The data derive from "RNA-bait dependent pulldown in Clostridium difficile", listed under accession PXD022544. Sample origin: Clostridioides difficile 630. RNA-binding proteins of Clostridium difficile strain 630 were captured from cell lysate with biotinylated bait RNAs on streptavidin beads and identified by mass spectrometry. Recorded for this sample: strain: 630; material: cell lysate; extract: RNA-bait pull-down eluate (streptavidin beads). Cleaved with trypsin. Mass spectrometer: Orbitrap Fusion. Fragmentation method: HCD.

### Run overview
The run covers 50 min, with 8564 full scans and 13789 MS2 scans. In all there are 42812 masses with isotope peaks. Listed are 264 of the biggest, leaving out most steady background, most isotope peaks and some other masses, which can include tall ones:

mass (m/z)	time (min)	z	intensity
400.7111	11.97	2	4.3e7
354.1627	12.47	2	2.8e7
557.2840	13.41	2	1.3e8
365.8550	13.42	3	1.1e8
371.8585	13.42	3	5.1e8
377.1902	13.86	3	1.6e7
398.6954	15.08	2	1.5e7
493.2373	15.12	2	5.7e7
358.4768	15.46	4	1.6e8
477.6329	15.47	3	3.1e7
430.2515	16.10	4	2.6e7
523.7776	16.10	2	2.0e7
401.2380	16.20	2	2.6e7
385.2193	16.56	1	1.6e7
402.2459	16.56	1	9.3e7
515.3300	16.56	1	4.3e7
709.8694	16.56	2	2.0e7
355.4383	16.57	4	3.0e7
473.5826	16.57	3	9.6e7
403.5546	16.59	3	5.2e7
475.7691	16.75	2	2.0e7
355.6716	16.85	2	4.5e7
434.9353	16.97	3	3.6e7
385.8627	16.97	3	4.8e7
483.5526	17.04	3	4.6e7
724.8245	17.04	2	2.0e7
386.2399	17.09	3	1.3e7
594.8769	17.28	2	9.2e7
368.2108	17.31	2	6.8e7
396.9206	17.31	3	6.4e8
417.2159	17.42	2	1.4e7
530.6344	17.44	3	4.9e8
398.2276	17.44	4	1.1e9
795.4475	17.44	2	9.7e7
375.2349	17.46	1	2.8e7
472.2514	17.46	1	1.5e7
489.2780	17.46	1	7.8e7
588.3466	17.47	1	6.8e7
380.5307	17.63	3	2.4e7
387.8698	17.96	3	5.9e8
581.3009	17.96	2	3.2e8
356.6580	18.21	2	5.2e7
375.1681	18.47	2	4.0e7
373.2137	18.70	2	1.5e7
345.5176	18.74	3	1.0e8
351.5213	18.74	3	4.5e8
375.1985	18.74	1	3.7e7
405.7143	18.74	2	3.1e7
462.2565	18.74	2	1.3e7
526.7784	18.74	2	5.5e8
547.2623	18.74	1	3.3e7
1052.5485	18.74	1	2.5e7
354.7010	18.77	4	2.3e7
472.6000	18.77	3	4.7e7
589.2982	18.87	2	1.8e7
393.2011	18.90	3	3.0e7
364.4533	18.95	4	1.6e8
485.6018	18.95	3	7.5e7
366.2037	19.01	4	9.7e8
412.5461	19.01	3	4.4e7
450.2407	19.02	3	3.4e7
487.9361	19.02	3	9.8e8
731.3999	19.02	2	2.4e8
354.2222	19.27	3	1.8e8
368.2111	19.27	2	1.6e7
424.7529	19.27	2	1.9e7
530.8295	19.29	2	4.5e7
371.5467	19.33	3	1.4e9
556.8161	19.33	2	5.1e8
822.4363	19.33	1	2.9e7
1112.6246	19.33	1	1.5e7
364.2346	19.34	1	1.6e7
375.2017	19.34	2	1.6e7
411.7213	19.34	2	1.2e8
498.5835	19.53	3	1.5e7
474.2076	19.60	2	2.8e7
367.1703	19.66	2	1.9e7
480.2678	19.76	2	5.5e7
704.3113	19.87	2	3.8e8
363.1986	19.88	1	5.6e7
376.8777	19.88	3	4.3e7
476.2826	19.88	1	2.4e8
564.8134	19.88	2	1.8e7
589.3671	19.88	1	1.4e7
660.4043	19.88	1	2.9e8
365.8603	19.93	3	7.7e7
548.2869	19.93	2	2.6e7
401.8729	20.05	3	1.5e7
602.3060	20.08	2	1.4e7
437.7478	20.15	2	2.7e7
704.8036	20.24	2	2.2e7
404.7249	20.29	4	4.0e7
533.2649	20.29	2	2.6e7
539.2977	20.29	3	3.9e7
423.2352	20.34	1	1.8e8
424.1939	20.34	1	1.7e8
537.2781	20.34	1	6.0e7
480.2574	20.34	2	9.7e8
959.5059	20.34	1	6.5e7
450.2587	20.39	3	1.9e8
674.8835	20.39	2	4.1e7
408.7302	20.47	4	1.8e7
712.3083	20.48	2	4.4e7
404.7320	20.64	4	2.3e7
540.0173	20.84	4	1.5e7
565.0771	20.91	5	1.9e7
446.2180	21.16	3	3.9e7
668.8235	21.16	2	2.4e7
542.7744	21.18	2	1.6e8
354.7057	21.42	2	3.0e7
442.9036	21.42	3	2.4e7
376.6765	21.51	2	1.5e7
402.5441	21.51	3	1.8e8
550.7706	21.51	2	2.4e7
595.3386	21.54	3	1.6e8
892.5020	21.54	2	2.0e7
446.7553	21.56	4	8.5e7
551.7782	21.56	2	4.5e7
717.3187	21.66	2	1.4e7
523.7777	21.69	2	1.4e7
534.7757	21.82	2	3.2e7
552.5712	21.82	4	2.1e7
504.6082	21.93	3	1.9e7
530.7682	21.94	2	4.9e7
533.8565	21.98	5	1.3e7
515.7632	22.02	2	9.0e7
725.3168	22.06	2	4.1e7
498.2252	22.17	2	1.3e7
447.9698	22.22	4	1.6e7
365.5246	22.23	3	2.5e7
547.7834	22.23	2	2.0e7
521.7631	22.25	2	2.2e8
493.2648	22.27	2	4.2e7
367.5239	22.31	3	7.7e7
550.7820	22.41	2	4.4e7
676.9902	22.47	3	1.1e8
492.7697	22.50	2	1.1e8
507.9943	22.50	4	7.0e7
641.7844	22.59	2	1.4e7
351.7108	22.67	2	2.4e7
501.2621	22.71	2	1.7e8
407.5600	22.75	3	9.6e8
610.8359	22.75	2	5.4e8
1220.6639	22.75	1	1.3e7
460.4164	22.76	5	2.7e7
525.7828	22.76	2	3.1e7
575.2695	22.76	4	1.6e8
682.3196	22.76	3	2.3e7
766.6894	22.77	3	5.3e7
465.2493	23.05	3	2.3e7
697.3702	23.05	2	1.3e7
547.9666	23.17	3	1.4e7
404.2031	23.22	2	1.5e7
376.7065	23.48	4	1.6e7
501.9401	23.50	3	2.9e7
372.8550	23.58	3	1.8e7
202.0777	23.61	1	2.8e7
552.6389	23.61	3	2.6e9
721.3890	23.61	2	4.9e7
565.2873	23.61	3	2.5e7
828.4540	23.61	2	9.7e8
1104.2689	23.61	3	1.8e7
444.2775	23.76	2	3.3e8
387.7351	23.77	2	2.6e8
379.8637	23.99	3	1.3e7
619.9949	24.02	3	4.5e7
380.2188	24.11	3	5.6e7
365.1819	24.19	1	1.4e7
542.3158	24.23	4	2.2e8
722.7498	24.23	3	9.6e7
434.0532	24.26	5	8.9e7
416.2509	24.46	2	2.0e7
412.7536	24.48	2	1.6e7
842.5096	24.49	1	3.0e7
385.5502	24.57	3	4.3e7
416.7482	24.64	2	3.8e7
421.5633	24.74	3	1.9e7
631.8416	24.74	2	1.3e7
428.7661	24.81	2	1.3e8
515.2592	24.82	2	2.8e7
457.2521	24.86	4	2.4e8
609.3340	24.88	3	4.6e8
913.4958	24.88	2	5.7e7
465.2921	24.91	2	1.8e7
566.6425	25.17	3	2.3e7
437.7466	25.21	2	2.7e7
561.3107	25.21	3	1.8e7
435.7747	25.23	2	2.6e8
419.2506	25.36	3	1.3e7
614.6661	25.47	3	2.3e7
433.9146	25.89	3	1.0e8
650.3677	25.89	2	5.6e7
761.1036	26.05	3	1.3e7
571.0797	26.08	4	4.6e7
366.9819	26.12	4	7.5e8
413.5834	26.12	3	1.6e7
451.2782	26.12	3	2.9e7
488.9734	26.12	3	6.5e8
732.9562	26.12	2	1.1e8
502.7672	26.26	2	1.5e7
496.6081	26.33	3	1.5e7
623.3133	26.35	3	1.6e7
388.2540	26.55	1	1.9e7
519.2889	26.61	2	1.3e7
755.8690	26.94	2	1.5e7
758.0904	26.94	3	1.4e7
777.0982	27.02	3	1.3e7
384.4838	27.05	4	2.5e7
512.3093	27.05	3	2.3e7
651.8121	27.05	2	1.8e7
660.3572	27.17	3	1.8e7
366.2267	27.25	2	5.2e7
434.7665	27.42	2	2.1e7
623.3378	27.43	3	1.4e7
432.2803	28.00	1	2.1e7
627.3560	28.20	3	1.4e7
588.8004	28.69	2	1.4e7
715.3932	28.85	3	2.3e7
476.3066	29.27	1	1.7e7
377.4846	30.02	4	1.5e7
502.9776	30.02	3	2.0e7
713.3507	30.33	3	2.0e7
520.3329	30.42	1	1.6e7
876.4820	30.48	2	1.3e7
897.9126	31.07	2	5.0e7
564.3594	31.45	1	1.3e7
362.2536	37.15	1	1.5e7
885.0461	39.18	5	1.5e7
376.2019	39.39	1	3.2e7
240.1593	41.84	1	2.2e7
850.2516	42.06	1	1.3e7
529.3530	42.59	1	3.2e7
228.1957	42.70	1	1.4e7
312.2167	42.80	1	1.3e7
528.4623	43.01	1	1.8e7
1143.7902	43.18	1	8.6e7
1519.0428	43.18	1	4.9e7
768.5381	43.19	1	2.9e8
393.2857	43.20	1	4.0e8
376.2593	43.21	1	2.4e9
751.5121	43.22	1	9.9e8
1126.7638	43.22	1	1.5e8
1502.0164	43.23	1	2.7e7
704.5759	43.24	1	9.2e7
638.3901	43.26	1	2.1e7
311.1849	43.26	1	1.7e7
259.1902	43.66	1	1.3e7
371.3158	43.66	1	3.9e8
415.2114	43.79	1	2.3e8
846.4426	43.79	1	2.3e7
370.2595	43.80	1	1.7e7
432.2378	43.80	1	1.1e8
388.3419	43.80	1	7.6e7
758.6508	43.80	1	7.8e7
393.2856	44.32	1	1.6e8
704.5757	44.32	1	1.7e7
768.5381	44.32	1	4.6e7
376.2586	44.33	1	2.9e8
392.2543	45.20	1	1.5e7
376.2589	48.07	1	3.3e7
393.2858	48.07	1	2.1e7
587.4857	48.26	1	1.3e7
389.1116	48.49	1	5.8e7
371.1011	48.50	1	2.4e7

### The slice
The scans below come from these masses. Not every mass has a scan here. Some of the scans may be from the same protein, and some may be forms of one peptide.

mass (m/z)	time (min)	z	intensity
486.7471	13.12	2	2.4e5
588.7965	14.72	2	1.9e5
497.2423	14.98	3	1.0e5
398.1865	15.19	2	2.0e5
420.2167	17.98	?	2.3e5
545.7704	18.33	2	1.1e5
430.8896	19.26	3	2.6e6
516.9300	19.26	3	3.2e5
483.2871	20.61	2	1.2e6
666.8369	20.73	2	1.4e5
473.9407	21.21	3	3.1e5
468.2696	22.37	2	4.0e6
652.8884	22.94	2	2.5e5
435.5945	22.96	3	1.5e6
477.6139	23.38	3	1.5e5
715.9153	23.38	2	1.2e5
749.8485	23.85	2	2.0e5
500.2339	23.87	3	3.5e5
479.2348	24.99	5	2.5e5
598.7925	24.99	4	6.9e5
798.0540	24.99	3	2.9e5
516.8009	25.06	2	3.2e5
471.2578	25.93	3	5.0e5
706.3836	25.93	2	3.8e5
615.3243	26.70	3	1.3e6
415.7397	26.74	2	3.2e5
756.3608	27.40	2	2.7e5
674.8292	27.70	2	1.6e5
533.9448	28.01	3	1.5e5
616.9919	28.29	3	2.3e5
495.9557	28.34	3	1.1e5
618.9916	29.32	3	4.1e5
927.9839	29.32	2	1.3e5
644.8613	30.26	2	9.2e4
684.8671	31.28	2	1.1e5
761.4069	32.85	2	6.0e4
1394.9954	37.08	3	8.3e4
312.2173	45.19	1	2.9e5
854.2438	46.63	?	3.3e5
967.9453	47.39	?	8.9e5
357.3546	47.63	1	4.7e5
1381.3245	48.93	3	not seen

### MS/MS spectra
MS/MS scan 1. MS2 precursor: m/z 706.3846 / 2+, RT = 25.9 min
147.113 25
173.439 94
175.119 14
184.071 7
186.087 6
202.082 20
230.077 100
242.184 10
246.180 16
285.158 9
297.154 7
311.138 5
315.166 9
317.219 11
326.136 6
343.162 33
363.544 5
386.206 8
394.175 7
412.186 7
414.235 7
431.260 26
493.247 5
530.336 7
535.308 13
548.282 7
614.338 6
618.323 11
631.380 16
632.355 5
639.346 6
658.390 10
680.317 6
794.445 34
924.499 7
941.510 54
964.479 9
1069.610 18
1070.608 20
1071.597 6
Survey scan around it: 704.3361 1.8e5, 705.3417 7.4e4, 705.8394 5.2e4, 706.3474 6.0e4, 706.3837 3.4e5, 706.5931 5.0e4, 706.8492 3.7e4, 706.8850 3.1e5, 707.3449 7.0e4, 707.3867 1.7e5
Sequences that fit: {"NDIKFYTVNAVK": "firm, 99%"}
Protein: Pyruvate:ferredoxin oxidoreductase (pfo, Q183B6)
Fragment ions: y1 = 147.113; internal-NA = 186.087; a2 = 202.082; b2 = 230.077; y2 = 246.180; internal-VNA = 285.158; internal-FY = 311.138; a3 = 315.166; y3 = 317.219; b3-NH3 = 326.136; b3 = 343.162; internal-TVNA = 386.206; internal-FYT-H2O = 394.175; internal-FYT = 412.186; y4-NH3 = 414.235; y4 = 431.260; y5 = 530.336; y9^2 = 535.308; b9^2 = 548.282; b5 = 618.323; y6 = 631.380; y7 = 794.445; y8-NH3 = 924.499; y8 = 941.510; b8-NH3 = 964.479; y9 = 1069.610; y9 isotope = 1070.608

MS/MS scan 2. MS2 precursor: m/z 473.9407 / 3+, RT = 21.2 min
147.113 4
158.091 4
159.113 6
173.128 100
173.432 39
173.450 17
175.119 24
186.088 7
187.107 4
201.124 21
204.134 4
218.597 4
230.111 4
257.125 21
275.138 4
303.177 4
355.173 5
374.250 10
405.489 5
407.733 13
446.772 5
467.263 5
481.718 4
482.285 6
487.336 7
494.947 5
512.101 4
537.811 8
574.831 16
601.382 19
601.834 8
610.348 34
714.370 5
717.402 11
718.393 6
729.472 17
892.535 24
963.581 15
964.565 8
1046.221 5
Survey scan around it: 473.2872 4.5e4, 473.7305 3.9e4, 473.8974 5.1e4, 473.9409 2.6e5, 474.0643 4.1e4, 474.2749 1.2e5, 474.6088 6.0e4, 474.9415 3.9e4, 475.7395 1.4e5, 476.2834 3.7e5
Sequences that fit: {"SLAGQAYKNIAKR": "firm, 99%"}
Protein: Septum site-determining protein MinD (minD, Q18B12)
Fragment ions: y1-NH3 = 158.091; a2 = 173.128; y1 = 175.119; internal-GQ = 186.088; b2 = 201.124; internal-AGQ = 257.125; y3 = 374.250; y7^2 = 446.772; y8^2 = 482.285; y4 = 487.336; y9-NH3^2 = 537.811; y10^2 = 574.831; y5 = 601.382; y11-NH3^2 = 601.834; y11^2 = 610.348; y6 = 729.472; y7 = 892.535; y8 = 963.581

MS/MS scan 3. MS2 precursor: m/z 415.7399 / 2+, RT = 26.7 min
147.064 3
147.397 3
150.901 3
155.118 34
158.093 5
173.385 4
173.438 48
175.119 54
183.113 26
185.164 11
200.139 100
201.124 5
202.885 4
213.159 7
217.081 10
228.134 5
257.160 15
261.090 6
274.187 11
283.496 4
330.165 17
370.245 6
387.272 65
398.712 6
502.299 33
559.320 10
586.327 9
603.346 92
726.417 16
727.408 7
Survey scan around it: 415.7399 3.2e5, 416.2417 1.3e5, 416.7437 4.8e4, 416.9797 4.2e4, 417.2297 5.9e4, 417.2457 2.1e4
Sequences that fit: {"NITDLVR": "firm, 98%"}
Protein: Transcriptional regulator, sigma-54-dependent (CD630_04020, Q188I7)
Fragment ions: y1-NH3 = 158.093; y1 = 175.119; internal-LV-CO = 185.164; a2 = 200.139; internal-LV = 213.159; internal-TD = 217.081; b2 = 228.134; y2-NH3 = 257.160; y2 = 274.187; internal-ITD = 330.165; y3-NH3 = 370.245; y3 = 387.272; y4 = 502.299; y5 = 603.346

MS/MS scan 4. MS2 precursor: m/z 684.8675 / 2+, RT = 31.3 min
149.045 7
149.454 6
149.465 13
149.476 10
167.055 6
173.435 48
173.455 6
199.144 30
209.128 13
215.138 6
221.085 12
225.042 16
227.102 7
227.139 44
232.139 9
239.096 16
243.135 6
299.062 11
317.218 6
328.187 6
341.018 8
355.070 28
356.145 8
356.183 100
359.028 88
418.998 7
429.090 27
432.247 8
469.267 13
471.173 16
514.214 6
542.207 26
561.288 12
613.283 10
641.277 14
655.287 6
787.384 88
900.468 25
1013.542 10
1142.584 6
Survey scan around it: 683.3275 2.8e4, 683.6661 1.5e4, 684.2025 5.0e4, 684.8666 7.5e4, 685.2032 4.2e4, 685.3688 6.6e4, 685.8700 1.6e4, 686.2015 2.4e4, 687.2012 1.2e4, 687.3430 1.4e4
Sequences that fit: {"(+42.01)-LAEIIPEEDAVK": "good, 85%", "anything else": "speculative, 15%"}
Protein: Pyruvate:ferredoxin oxidoreductase (pfo, Q183B6)
Fragment ions: a2 = 199.144; b2-H2O = 209.128; internal-EI-CO = 215.138; internal-PE = 227.102; b2 = 227.139; internal-EI = 243.135; y3 = 317.218; a3 = 328.187; internal-PEE = 356.145; b3 = 356.183; y4 = 432.247; b4 = 469.267; internal-PEED = 471.173; internal-PEEDA = 542.207; y5 = 561.288; internal-PEEDAV = 641.277; y7 = 787.384; y8 = 900.468; y9 = 1013.542; y10 = 1142.584

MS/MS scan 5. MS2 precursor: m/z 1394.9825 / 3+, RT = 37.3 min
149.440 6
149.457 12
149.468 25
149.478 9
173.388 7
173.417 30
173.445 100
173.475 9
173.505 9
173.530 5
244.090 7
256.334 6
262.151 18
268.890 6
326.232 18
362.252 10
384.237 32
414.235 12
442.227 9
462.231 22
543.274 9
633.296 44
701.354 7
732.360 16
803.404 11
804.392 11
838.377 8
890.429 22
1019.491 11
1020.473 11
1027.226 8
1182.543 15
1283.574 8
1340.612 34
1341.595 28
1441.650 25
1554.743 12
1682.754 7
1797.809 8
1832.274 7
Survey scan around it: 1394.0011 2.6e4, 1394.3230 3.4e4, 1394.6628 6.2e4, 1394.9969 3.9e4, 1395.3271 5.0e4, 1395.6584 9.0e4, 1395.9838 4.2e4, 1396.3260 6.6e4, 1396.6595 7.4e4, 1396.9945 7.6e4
Sequences that fit: unknown

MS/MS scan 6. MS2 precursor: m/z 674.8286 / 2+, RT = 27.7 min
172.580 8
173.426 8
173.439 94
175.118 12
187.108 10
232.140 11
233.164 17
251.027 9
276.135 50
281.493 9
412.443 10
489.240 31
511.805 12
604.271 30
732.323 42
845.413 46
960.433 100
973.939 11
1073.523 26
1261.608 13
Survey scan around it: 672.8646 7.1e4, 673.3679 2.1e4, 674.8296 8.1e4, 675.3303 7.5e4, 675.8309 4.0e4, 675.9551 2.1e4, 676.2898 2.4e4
Sequences that fit: {"AGFIDIQDQEGR": "firm, 99%"}
Protein: Lysine--tRNA ligase (lysS, Q181F2)
Fragment ions: y1 = 175.118; y2 = 232.140; b3 = 276.135; y4 = 489.240; y5 = 604.271; y6 = 732.323; y7 = 845.413; y8 = 960.433; y9 = 1073.523

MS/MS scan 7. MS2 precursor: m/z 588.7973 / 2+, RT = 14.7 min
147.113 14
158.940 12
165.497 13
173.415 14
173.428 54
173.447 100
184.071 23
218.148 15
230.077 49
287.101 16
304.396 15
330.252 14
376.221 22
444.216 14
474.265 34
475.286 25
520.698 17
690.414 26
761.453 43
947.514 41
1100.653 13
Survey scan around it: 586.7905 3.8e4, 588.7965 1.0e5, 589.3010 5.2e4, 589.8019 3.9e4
Sequences that fit: {"NDGEASKVASAK": "firm, 99%"}
Protein: Pyruvate:ferredoxin oxidoreductase (pfo, Q183B6)
Fragment ions: y1 = 147.113; y2 = 218.148; b2 = 230.077; b3 = 287.101; y4 = 376.221; y10^2 = 474.265; y5 = 475.286; y7 = 690.414; y8 = 761.453; y10 = 947.514

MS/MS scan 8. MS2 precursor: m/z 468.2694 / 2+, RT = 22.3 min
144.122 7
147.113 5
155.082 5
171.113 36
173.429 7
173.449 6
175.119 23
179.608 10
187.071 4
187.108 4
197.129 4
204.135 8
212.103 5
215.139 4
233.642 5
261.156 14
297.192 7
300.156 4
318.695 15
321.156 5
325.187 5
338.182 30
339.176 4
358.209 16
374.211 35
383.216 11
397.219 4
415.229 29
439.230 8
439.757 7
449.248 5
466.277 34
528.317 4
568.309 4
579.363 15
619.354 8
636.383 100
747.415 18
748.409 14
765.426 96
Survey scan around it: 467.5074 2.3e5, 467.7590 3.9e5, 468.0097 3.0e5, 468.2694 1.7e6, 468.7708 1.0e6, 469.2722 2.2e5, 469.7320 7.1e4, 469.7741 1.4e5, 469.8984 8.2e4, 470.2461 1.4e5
Sequences that fit: {"GLEGLKYR": "firm, 99%"}
Protein: Pyruvate:ferredoxin oxidoreductase (pfo, Q183B6)
Fragment ions: b2 = 171.113; y1 = 175.119; internal-EG = 187.071; b3 = 300.156; y5^2 = 318.695; y2-NH3 = 321.156; y2 = 338.182; y6-H2O^2 = 374.211; y6^2 = 383.216; y7^2 = 439.757; y3-NH3 = 449.248; y3 = 466.277; y4 = 579.363; y5-NH3 = 619.354; y5 = 636.383; y6-H2O = 747.415; y6 = 765.426

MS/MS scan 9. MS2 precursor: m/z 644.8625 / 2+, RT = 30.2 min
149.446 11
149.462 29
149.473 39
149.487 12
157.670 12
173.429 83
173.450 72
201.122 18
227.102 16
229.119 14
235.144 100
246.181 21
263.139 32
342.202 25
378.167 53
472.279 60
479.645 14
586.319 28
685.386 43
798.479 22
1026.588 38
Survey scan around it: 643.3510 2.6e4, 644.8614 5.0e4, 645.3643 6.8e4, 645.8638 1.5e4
Sequences that fit: {"YVDLIVNPEVK": "firm, 99%"}
Protein: Lysine--tRNA ligase (lysS, Q181F2)
Fragment ions: internal-DL-CO = 201.122; internal-PE = 227.102; internal-DL = 229.119; a2 = 235.144; y2 = 246.181; b2 = 263.139; internal-DLI = 342.202; b3 = 378.167; y4 = 472.279; y5 = 586.319; y6 = 685.386; y7 = 798.479; y9 = 1026.588

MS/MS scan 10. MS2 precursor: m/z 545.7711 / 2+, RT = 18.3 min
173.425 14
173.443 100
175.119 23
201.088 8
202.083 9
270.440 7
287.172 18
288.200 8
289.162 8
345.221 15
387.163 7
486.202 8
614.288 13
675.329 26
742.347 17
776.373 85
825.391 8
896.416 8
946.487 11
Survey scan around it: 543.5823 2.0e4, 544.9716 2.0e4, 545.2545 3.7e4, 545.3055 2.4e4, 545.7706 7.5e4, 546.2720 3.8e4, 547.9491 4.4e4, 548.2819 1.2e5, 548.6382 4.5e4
Sequences that fit: {"SGGITM(+15.99)SH(+15.99)LR": "fair, 70%", "anything else": "speculative, 30%"}
Protein: Pyruvate:ferredoxin oxidoreductase (pfo, Q183B6), if the peptide is right
Fragment ions: y1 = 175.119; b3 = 202.083; y2 = 288.200; y5 = 675.329; y6 = 776.373; y8 = 946.487

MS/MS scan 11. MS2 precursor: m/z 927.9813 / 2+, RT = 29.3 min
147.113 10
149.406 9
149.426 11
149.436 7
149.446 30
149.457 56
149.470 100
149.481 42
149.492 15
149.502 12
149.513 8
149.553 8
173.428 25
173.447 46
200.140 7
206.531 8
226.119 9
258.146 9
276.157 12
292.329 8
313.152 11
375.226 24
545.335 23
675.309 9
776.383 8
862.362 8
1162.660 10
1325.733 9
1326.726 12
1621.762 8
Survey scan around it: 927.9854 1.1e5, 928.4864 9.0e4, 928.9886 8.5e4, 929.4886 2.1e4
Sequences that fit: {"EASNKYYQNIVGIVEK": "good, 90%"}
Protein: Pyruvate:ferredoxin oxidoreductase (pfo, Q183B6)
Fragment ions: y1 = 147.113; y2-H2O = 258.146; y2 = 276.157; y3 = 375.226; y5 = 545.335; b6-H2O = 675.309; y10 = 1162.660; y11 = 1325.733; y11 isotope = 1326.726

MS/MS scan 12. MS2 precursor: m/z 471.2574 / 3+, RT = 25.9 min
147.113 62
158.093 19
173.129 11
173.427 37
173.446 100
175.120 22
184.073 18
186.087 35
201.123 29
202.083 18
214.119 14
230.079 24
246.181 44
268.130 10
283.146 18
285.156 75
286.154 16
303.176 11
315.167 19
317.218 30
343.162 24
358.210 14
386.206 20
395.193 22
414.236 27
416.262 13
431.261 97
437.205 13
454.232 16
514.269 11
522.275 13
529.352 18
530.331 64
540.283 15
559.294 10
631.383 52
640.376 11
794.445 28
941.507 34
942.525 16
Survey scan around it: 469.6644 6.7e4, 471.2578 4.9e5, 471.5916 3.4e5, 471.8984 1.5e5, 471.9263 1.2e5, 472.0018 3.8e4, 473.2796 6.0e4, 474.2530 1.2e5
Same neutral mass as scan 1, at another charge and at about the same time. The peaks in common include scan 1's y1, y2, y3, y4, y5, y6, y7 and y8.
Sequences that fit: {"NDIKFYTVNAVK": "firm, 99%"}
Protein: Pyruvate:ferredoxin oxidoreductase (pfo, Q183B6)
Fragment ions: y1 = 147.113; internal-NA-CO = 158.093; internal-TV-CO = 173.129; internal-NA = 186.087; internal-TV = 201.123; a2 = 202.083; internal-VN = 214.119; b2 = 230.079; y2 = 246.181; internal-VNA = 285.156; a3 = 315.167; y3 = 317.218; b3 = 343.162; internal-TVNA = 386.206; y4-NH3 = 414.236; y4 = 431.261; b4-NH3 = 454.232; y5 = 530.331; internal-KFYT = 540.283; y6 = 631.383; y7 = 794.445; y8 = 941.507

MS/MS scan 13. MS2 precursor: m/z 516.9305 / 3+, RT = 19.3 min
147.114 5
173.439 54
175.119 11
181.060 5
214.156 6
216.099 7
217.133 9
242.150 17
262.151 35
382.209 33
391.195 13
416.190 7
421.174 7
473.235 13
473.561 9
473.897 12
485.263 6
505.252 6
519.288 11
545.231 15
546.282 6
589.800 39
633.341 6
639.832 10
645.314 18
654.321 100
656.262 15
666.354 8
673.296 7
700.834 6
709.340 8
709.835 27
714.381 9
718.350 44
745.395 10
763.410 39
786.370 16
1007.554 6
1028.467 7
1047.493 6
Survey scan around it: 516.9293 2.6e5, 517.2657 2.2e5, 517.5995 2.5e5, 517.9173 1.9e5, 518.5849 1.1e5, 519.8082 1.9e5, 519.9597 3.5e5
Sequences that fit: {"LQESGRDPFKESR": "firm, 99%"}
Protein: Lysine--tRNA ligase (lysS, Q181F2)
Fragment ions: y1 = 175.119; a2 = 214.156; b2 = 242.150; y2 = 262.151; y6^2 = 382.209; y3 = 391.195; internal-SGRD = 416.190; y4 = 519.288; y9^2 = 546.282; y10^2 = 589.800; y11-H2O^2 = 645.314; y11^2 = 654.321; y5 = 666.354; y12-H2O^2 = 709.340; y12-NH3^2 = 709.835; y12^2 = 718.350; y6-H2O = 745.395; y6 = 763.410; b7 = 786.370

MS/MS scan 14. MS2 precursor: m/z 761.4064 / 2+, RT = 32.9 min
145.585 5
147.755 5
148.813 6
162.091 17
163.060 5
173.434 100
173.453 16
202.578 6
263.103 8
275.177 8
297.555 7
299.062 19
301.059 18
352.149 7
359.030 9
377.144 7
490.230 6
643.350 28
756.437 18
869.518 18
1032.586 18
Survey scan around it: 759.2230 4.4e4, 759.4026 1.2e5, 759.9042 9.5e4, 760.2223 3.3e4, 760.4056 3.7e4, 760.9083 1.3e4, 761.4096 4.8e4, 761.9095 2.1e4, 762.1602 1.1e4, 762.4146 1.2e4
Sequences that fit: {"FDNLYLLPAAQTR": "firm, 99%"}
Protein: Septum site-determining protein MinD (minD, Q18B12)
Fragment ions: b2 = 263.103; b3 = 377.144; b4 = 490.230; y6 = 643.350; y7 = 756.437; y8 = 869.518; y9 = 1032.586

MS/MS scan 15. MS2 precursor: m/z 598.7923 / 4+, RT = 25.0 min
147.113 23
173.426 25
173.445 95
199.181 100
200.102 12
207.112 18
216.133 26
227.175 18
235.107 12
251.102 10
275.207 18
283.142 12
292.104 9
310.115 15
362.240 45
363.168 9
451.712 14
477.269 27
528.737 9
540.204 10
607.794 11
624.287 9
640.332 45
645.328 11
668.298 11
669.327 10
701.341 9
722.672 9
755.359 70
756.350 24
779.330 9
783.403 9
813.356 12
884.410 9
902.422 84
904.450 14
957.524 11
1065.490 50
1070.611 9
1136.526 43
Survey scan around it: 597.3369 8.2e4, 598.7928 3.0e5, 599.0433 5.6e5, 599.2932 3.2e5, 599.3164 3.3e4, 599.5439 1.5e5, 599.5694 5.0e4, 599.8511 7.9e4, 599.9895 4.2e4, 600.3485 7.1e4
Sequences that fit: {"IIGDHTEKYAQAYFDYDSKK": "firm, 99%"}
Protein: Pyruvate:ferredoxin oxidoreductase (pfo, Q183B6)
Fragment ions: y1 = 147.113; a2 = 199.181; internal-AQ = 200.102; internal-YA-CO = 207.112; internal-SK = 216.133; b2 = 227.175; internal-YA = 235.107; y2 = 275.207; internal-GDH = 310.115; y3 = 362.240; internal-YAQ = 363.168; y7^2 = 451.712; y4 = 477.269; y10-NH3^2 = 624.287; y5 = 640.332; y18^3 = 722.672; y6 = 755.359; y7-H2O = 884.410; y7 = 902.422; y8 = 1065.490; y9 = 1136.526

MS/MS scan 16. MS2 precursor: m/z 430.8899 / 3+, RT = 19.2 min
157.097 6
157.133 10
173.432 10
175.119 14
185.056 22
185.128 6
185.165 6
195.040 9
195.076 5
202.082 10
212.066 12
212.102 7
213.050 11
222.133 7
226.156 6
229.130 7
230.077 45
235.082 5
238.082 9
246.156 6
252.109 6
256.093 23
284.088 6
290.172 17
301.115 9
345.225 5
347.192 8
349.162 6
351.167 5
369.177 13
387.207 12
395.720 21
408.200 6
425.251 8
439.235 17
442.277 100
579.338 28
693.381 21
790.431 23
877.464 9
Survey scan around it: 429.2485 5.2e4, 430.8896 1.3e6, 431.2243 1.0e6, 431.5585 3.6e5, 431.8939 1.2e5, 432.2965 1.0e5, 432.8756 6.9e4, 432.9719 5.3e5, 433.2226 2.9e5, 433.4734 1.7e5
Sequences that fit: {"DNALSPNHPVAR": "firm, 99%"}
Protein: Pyruvate:ferredoxin oxidoreductase (pfo, Q183B6)
Fragment ions: internal-AL-CO = 157.133; y1 = 175.119; internal-AL = 185.128; a2 = 202.082; b2-H2O = 212.066; internal-PN = 212.102; b2-NH3 = 213.050; y2-NH3 = 229.130; b2 = 230.077; y2 = 246.156; internal-NH = 252.109; b3-NH3 = 284.088; y5^2 = 290.172; b3 = 301.115; y3 = 345.225; y6^2 = 347.192; internal-PNH = 349.162; y7-NH3^2 = 387.207; y7^2 = 395.720; y4-NH3 = 425.251; y8^2 = 439.235; y4 = 442.277; y5 = 579.338; y6 = 693.381; y7 = 790.431; y8 = 877.464

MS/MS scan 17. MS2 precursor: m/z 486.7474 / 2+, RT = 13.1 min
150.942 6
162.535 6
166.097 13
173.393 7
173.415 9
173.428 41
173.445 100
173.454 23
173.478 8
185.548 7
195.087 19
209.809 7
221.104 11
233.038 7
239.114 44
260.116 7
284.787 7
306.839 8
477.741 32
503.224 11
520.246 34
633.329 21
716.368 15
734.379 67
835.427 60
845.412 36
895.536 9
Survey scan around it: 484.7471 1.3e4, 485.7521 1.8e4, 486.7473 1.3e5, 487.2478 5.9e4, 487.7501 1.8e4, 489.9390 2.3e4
Sequences that fit: unidentified

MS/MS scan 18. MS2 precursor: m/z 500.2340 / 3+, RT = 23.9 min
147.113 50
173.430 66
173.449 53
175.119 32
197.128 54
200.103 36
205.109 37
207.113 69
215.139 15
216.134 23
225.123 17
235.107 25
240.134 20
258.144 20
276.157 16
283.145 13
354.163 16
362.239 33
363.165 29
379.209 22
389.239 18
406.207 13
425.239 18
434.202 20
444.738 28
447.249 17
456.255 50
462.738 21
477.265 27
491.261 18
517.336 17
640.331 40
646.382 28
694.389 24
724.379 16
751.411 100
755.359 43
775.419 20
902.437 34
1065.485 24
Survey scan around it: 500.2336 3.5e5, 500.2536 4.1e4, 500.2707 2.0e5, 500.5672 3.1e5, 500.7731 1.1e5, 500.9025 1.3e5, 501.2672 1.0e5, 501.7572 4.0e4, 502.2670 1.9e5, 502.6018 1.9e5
Relative to scan 15, the neutral mass is about 893.46 Da lighter. The peaks in common include that scan's y1, y3, y4, y5, y6 and y8.
Sequences that fit: {"YAQAYFDYDSKK": "firm, 99%"}
Protein: Pyruvate:ferredoxin oxidoreductase (pfo, Q183B6)
Fragment ions: y1 = 147.113; a2 = 207.113; b2 = 235.107; y3 = 362.239; b3 = 363.165; a4 = 406.207; b4 = 434.202; y4 = 477.265; y5 = 640.331; y6 = 755.359; y8 = 1065.485

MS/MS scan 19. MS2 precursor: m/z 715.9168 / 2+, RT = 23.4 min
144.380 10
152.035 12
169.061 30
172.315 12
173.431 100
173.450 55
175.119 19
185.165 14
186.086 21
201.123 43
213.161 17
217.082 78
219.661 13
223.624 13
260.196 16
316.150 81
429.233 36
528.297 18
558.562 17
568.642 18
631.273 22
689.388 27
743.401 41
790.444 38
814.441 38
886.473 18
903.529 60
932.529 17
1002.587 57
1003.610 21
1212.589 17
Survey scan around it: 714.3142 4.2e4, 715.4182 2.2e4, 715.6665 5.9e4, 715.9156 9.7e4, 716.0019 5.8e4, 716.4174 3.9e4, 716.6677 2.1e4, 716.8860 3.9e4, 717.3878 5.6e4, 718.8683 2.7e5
Sequences that fit: {"SEVIVITSGKGGVGK": "firm, 99%"}
Protein: Septum site-determining protein MinD (minD, Q18B12)
Fragment ions: internal-VI-CO = 185.165; internal-VI = 213.161; b2 = 217.082; b3 = 316.150; b4 = 429.233; b5 = 528.297; y8 = 689.388; y9 = 790.444; b9 = 886.473; y10 = 903.529; y11 = 1002.587

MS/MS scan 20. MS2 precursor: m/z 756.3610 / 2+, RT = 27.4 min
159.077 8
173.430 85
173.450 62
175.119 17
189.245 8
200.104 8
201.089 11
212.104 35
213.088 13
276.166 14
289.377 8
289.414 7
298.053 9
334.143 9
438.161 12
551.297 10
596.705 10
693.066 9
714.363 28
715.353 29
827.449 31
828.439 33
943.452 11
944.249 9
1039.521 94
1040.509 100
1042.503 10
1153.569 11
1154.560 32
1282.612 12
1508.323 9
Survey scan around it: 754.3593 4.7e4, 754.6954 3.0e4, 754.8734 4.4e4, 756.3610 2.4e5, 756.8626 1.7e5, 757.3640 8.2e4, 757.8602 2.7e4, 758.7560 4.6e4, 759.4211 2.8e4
Sequences that fit: {"GTAQN(+0.98)PDIYFQTR": "fair, 70%", "GTAQ(+0.98)NPDIYFQTR": "speculative, 20%"}
These differ only in where the modification sits.
Protein: Pyruvate:ferredoxin oxidoreductase (pfo, Q183B6)
Fragment ions, assuming the first: b2 = 159.077; y1 = 175.119; b3-H2O = 212.104; y2 = 276.166; y4 = 551.297; y5 = 714.363; y6 = 827.449; y8 = 1039.521; y9 = 1154.560; y10 = 1282.612

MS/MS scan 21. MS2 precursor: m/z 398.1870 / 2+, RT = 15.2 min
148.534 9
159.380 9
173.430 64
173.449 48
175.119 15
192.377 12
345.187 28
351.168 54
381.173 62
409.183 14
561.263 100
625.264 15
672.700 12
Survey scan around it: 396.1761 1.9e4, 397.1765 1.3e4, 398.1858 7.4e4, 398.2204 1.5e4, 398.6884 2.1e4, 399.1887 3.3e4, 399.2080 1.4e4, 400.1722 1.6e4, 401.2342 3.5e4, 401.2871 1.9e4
Sequences that fit: {"GISEM(+15.99)SR": "good, 90%"}
Protein: Glycerol-3-phosphate dehydrogenase [NAD(P)+] (gpsA, Q182W5)
Fragment ions: y1 = 175.119; y3-CH4SO = 345.187; y3 = 409.183; y5-CH4SO = 561.263; y5 = 625.264

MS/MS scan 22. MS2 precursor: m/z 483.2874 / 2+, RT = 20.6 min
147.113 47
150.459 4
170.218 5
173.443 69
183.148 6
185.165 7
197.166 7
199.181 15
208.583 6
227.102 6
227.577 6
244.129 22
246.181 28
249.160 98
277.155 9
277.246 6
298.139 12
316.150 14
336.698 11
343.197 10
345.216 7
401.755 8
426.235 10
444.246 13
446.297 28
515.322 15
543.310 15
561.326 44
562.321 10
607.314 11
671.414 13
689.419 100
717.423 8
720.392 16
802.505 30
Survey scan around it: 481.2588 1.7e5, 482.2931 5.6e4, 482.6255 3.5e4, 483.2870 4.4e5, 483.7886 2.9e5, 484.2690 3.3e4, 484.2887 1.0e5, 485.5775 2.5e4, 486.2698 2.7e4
Sequences that fit: {"YLKDSIVK": "firm, 99%"}
Protein: Pyruvate:ferredoxin oxidoreductase (pfo, Q183B6)
Fragment ions: y1 = 147.113; internal-KD = 244.129; y2 = 246.181; a2 = 249.160; b2 = 277.155; internal-DSI-H2O = 298.139; internal-DSI = 316.150; y6-NH3^2 = 336.698; y6^2 = 345.216; y7^2 = 401.755; internal-LKDS = 444.246; y4 = 446.297; y5-H2O = 543.310; y5 = 561.326; b5 = 607.314; y6-H2O = 671.414; y6 = 689.419; b6 = 720.392; y7 = 802.505

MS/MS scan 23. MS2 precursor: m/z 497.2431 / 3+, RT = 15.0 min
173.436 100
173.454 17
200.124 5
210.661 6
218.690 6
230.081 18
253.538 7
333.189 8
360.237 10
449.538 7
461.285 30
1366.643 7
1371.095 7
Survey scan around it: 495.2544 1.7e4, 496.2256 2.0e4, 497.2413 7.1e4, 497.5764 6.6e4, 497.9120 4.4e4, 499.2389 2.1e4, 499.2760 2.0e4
Sequences that fit: {"YM(+15.99)EKM(+15.99)SNLTGRK": "tentative, 60%", "anything else": "tentative, 40%"}
Protein: Pyruvate:ferredoxin oxidoreductase (pfo, Q183B6), if the peptide is right
Fragment ions: y3 = 360.237; y4 = 461.285

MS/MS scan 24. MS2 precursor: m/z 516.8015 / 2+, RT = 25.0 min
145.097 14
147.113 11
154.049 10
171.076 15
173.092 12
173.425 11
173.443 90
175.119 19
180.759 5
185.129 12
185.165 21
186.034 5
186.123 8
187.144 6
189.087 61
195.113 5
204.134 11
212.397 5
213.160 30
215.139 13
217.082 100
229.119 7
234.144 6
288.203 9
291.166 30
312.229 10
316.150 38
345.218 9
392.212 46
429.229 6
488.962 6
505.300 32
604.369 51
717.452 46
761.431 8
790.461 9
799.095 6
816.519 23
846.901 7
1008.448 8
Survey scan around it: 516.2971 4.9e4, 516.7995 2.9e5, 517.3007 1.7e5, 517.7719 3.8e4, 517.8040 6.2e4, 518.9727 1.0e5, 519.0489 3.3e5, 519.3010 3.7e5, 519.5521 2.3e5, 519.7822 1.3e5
Relative to scan 19, this peptide measures about 398.23 Da lighter. Shared peaks include scan 19's b2, b3 and b4. Shifted by that mass: that scan's y8 to 291.166 (y3 here), y9 to 392.212 (y4 here), y10 to 505.300 (y5 here), y11 to 604.369 (y6 here).
Sequences that fit: {"SEVIVITSGK": "firm, 99%"}
Protein: Septum site-determining protein MinD (minD, Q18B12)
Fragment ions: y1 = 147.113; internal-VI-CO = 185.165; y2-H2O = 186.123; internal-IT-CO = 187.144; a2 = 189.087; y2 = 204.134; internal-VI = 213.160; internal-IT = 215.139; b2 = 217.082; internal-EV = 229.119; y3 = 291.166; internal-VIV = 312.229; b3 = 316.150; y4 = 392.212; b4 = 429.229; y5 = 505.300; y6 = 604.369; y7 = 717.452; y8 = 816.519

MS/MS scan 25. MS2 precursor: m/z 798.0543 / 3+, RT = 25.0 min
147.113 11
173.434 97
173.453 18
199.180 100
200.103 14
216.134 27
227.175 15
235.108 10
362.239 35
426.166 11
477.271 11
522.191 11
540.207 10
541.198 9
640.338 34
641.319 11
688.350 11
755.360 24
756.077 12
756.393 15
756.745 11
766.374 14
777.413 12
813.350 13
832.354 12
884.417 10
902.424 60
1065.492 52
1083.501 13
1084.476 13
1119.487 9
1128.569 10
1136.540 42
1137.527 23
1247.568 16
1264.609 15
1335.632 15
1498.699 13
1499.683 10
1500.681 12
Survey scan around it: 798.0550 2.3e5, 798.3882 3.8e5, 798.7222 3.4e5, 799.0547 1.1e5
Same neutral mass as scan 15, at another charge and at about the same time. Shared peaks include that scan's y1, y3, y4, y5, y6, y7, y8 and y9.
Sequences that fit: {"IIGDHTEKYAQAYFDYDSKK": "firm, 99%"}
Protein: Pyruvate:ferredoxin oxidoreductase (pfo, Q183B6)
Fragment ions: y1 = 147.113; a2 = 199.180; internal-AQ = 200.103; internal-SK = 216.134; b2 = 227.175; internal-YA = 235.108; y3 = 362.239; internal-YFD = 426.166; y4 = 477.271; internal-FDYD = 541.198; y5 = 640.338; y6 = 755.360; b7 = 766.374; y7-H2O = 884.417; y7 = 902.424; y8 = 1065.492; y18^2 = 1083.501; y9-NH3 = 1119.487; b10 = 1128.569; y9 = 1136.540; y10-NH3 = 1247.568; y10 = 1264.609; y11 = 1335.632; y12 = 1498.699

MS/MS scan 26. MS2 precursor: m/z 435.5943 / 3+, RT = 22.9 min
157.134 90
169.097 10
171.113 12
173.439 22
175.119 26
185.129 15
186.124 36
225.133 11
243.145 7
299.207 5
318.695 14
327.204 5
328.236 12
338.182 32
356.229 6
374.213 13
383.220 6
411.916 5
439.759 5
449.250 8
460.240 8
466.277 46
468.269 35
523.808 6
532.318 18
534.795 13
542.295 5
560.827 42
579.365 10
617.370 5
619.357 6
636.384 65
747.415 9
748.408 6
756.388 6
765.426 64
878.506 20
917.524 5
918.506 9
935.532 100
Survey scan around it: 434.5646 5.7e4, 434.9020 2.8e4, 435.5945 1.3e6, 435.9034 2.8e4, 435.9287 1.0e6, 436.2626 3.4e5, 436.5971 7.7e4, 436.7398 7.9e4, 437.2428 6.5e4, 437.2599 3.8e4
Against scan 8, the neutral mass is about 369.24 Da heavier. Shared peaks include that scan's y2, y3, y4, y5, y5^2, y6, y6^2 and y7^2.
Sequences that fit: {"ALGKGLEGLKYR": "firm, 99%"}
Protein: Pyruvate:ferredoxin oxidoreductase (pfo, Q183B6)
Fragment ions: a2 = 157.134; internal-LG = 171.113; y1 = 175.119; b2 = 185.129; internal-GK = 186.124; internal-GKG = 243.145; internal-LGK = 299.207; y5^2 = 318.695; y2 = 338.182; internal-LGKG = 356.229; y6-H2O^2 = 374.213; y6^2 = 383.220; y11^3 = 411.916; y7^2 = 439.759; y3-NH3 = 449.250; y3 = 466.277; y8^2 = 468.269; y9-NH3^2 = 523.808; y9^2 = 532.318; y10^2 = 560.827; y4 = 579.365; y11^2 = 617.370; y5-NH3 = 619.357; y5 = 636.384; y6-H2O = 747.415; y6 = 765.426; y7 = 878.506; y8-H2O = 917.524; y8-NH3 = 918.506; y8 = 935.532

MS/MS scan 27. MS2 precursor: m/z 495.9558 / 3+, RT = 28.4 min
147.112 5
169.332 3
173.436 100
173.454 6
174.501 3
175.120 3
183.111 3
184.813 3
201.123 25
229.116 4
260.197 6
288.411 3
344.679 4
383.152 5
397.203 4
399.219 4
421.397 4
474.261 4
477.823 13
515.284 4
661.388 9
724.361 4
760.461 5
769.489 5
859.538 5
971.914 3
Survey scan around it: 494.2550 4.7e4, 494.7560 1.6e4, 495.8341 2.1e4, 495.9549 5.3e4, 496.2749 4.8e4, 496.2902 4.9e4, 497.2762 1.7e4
Sequences that fit: {"DIPTTVVVASKDLK": "good, 90%"}
Protein: Glycerol-3-phosphate dehydrogenase [NAD(P)+] (gpsA, Q182W5)
Fragment ions: y1 = 147.112; a2 = 201.123; b2 = 229.116; y2 = 260.197; y6 = 661.388; y7 = 760.461; y8 = 859.538

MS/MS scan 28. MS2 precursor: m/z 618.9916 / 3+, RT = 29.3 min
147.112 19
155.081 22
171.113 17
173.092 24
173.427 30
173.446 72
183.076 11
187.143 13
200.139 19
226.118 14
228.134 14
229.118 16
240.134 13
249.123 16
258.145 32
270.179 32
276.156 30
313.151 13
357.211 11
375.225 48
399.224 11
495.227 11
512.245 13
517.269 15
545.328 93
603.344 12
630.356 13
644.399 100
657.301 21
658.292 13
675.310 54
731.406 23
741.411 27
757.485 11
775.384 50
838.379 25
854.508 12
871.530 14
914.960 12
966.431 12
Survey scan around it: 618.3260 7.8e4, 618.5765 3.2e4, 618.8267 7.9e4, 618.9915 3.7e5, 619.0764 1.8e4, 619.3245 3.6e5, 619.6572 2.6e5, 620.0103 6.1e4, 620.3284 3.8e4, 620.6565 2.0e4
The same neutral mass as scan 11, at another charge and at about the same time. The peaks in common include that scan's y1, y2, y3 and y5.
Sequences that fit: {"EASNKYYQNIVGIVEK": "good, 90%"}
Protein: Pyruvate:ferredoxin oxidoreductase (pfo, Q183B6)
Fragment ions: y1 = 147.112; internal-GI = 171.113; a2 = 173.092; b2-H2O = 183.076; internal-NI-CO = 200.139; internal-NI = 228.134; internal-VE = 229.118; y2-H2O = 258.145; internal-IVG = 270.179; y2 = 276.156; y3-H2O = 357.211; y3 = 375.225; internal-GIVE = 399.224; b5-H2O = 512.245; y5 = 545.328; y6 = 644.399; b6-H2O = 675.310; y7 = 757.485; b7-H2O = 838.379; y8-NH3 = 854.508; y8 = 871.530; b8-H2O = 966.431

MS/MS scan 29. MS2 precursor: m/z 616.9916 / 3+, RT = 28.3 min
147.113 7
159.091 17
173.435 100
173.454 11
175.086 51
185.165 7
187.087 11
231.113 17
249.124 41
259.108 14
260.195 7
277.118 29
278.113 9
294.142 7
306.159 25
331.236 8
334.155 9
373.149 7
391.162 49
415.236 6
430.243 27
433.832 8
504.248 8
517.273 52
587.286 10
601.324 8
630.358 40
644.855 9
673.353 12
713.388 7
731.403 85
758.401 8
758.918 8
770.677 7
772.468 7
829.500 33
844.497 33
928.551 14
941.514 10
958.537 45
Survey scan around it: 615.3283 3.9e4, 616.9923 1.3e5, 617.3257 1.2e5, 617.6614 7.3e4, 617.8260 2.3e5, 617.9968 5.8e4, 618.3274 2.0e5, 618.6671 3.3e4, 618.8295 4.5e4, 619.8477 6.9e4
Sequences that fit: {"FWGLGSDGTVGANKQAIK": "firm, 99%"}
Protein: Pyruvate:ferredoxin oxidoreductase (pfo, Q183B6)
Fragment ions: y1 = 147.113; imm W = 159.091; y2 = 260.195; a2 = 306.159; y3 = 331.236; b2 = 334.155; y12^2 = 601.324; y13^2 = 644.855; y14^2 = 673.353; y16^2 = 758.401; y7 = 772.468; y8 = 829.500; y9 = 928.551

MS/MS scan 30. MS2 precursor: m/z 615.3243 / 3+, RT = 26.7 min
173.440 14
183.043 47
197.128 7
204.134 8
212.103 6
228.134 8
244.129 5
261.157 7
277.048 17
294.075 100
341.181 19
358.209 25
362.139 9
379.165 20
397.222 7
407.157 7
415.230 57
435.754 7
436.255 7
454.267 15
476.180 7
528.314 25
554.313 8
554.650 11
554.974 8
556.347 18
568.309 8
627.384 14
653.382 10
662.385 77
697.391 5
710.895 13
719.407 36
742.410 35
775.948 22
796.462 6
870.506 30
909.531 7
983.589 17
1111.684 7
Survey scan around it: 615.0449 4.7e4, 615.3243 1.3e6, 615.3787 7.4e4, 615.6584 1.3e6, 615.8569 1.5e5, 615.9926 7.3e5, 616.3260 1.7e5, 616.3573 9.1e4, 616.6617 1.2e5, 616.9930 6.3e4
Sequences that fit: no confident match

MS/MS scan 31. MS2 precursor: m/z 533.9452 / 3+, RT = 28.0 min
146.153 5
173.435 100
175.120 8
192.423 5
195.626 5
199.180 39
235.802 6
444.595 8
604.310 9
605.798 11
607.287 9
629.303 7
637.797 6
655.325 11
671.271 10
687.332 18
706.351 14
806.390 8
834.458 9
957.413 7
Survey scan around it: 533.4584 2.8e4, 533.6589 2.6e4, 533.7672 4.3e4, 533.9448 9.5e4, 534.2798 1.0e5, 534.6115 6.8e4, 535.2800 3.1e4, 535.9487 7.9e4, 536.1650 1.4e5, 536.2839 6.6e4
Sequences that fit: {"LIVGGFDKVYEM(+15.99)GR": "fair, 80%", "anything else": "speculative, 20%"}
Protein: Lysine--tRNA ligase (lysS, Q181F2), if the peptide is right
Fragment ions: y1 = 175.120; a2 = 199.180; y11-CH4SO^2 = 605.798; y5-CH4SO = 607.287; y11^2 = 637.797; y5 = 671.271; y12^2 = 687.332; y6-CH4SO = 706.351

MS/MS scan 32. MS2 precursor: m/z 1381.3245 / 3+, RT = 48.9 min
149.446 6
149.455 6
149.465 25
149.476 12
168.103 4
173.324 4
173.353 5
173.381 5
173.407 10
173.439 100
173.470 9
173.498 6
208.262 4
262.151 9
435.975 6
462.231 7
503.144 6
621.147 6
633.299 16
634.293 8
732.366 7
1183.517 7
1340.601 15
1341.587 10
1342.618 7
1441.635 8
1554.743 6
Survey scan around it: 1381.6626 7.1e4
Sequences that fit: none found

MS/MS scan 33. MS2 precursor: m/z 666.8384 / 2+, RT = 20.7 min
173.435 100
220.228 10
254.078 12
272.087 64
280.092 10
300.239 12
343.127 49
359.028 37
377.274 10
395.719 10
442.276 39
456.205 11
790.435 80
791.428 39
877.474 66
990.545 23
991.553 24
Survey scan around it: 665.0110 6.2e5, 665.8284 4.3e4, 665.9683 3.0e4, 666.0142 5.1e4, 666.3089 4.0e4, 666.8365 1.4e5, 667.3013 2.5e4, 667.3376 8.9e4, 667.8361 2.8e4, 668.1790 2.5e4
Sequences that fit: {"(+42.01)-DNALSPNHPVAR": "speculative, 35%", "anything else": "fair, 65%"}
Protein: Pyruvate:ferredoxin oxidoreductase (pfo, Q183B6), if the peptide is right
Fragment ions: b2-H2O = 254.078; b2 = 272.087; b3 = 343.127; y7^2 = 395.719; y4 = 442.276; b4 = 456.205; y7 = 790.435; y8 = 877.474; y9 = 990.545; y9 isotope = 991.553

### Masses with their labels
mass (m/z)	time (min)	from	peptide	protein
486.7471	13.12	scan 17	not assigned	-
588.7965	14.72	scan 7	NDGEASKVASAK	pfo
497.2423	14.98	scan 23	YM(+15.99)EKM(+15.99)SNLTGRK (uncertain)	pfo, if the peptide is right
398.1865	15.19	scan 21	GISEM(+15.99)SR	gpsA
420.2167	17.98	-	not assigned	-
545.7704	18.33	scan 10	SGGITM(+15.99)SH(+15.99)LR (uncertain)	pfo, if the peptide is right
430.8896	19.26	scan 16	DNALSPNHPVAR	pfo
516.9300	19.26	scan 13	LQESGRDPFKESR	lysS
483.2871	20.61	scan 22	YLKDSIVK	pfo
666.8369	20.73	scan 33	(+42.01)-DNALSPNHPVAR (only a guess)	pfo, if the peptide is right
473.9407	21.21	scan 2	SLAGQAYKNIAKR	minD
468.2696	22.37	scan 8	GLEGLKYR	pfo
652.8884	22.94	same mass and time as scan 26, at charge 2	ALGKGLEGLKYR	pfo
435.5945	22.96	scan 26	ALGKGLEGLKYR	pfo
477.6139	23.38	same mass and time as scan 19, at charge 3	SEVIVITSGKGGVGK	minD
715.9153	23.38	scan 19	SEVIVITSGKGGVGK	minD
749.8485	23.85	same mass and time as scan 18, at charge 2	YAQAYFDYDSKK	pfo
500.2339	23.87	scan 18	YAQAYFDYDSKK	pfo
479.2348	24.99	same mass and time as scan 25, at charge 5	IIGDHTEKYAQAYFDYDSKK	pfo
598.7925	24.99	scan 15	IIGDHTEKYAQAYFDYDSKK	pfo
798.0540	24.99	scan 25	IIGDHTEKYAQAYFDYDSKK	pfo
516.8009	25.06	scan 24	SEVIVITSGK	minD
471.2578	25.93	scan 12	NDIKFYTVNAVK	pfo
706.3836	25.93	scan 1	NDIKFYTVNAVK	pfo
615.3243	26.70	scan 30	not assigned	-
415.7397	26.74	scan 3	NITDLVR	Transcriptional regulator, sigma-54-dependent (Q188I7)
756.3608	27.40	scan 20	GTAQN(+0.98)PDIYFQTR (site uncertain)	pfo
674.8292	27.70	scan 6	AGFIDIQDQEGR	lysS
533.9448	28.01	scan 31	LIVGGFDKVYEM(+15.99)GR (uncertain)	lysS, if the peptide is right
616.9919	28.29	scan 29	FWGLGSDGTVGANKQAIK	pfo
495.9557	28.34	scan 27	DIPTTVVVASKDLK	gpsA
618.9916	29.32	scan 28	EASNKYYQNIVGIVEK	pfo
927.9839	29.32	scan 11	EASNKYYQNIVGIVEK	pfo
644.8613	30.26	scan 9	YVDLIVNPEVK	lysS
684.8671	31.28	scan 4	(+42.01)-LAEIIPEEDAVK	pfo
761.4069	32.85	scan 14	FDNLYLLPAAQTR	minD
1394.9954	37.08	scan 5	not assigned	-
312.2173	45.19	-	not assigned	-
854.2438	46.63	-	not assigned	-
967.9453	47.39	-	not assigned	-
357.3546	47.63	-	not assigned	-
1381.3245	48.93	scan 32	not assigned	-

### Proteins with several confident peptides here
- Scans 1, 4, 7, 8, 11, 12, 15, 16, 18, 20, 22, 25, 26, 28 and 29: 12 peptides of Pyruvate:ferredoxin oxidoreductase (pfo, Q183B6). These scans cover residues 205-245, 421-458, 535-546, 568-587, 726-737 and 921-932 of its 1179 residues. Scans 10, 23 and 33 may belong here too.
- Scans 2, 14, 19 and 24: 4 peptides of Septum site-determining protein MinD (minD, Q18B12). These scans cover residues 2-16, 80-92 and 224-236 of its 265 residues.
- Scans 6, 9 and 13: 3 peptides of Lysine--tRNA ligase (lysS, Q181F2). These scans cover residues 31-43, 80-91 and 167-177 of its 509 residues. Scan 31 may belong here too.
- Scans 21 and 27: 2 peptides of Glycerol-3-phosphate dehydrogenase [NAD(P)+] (gpsA, Q182W5). These scans cover residues 148-161 and 220-226 of its 343 residues.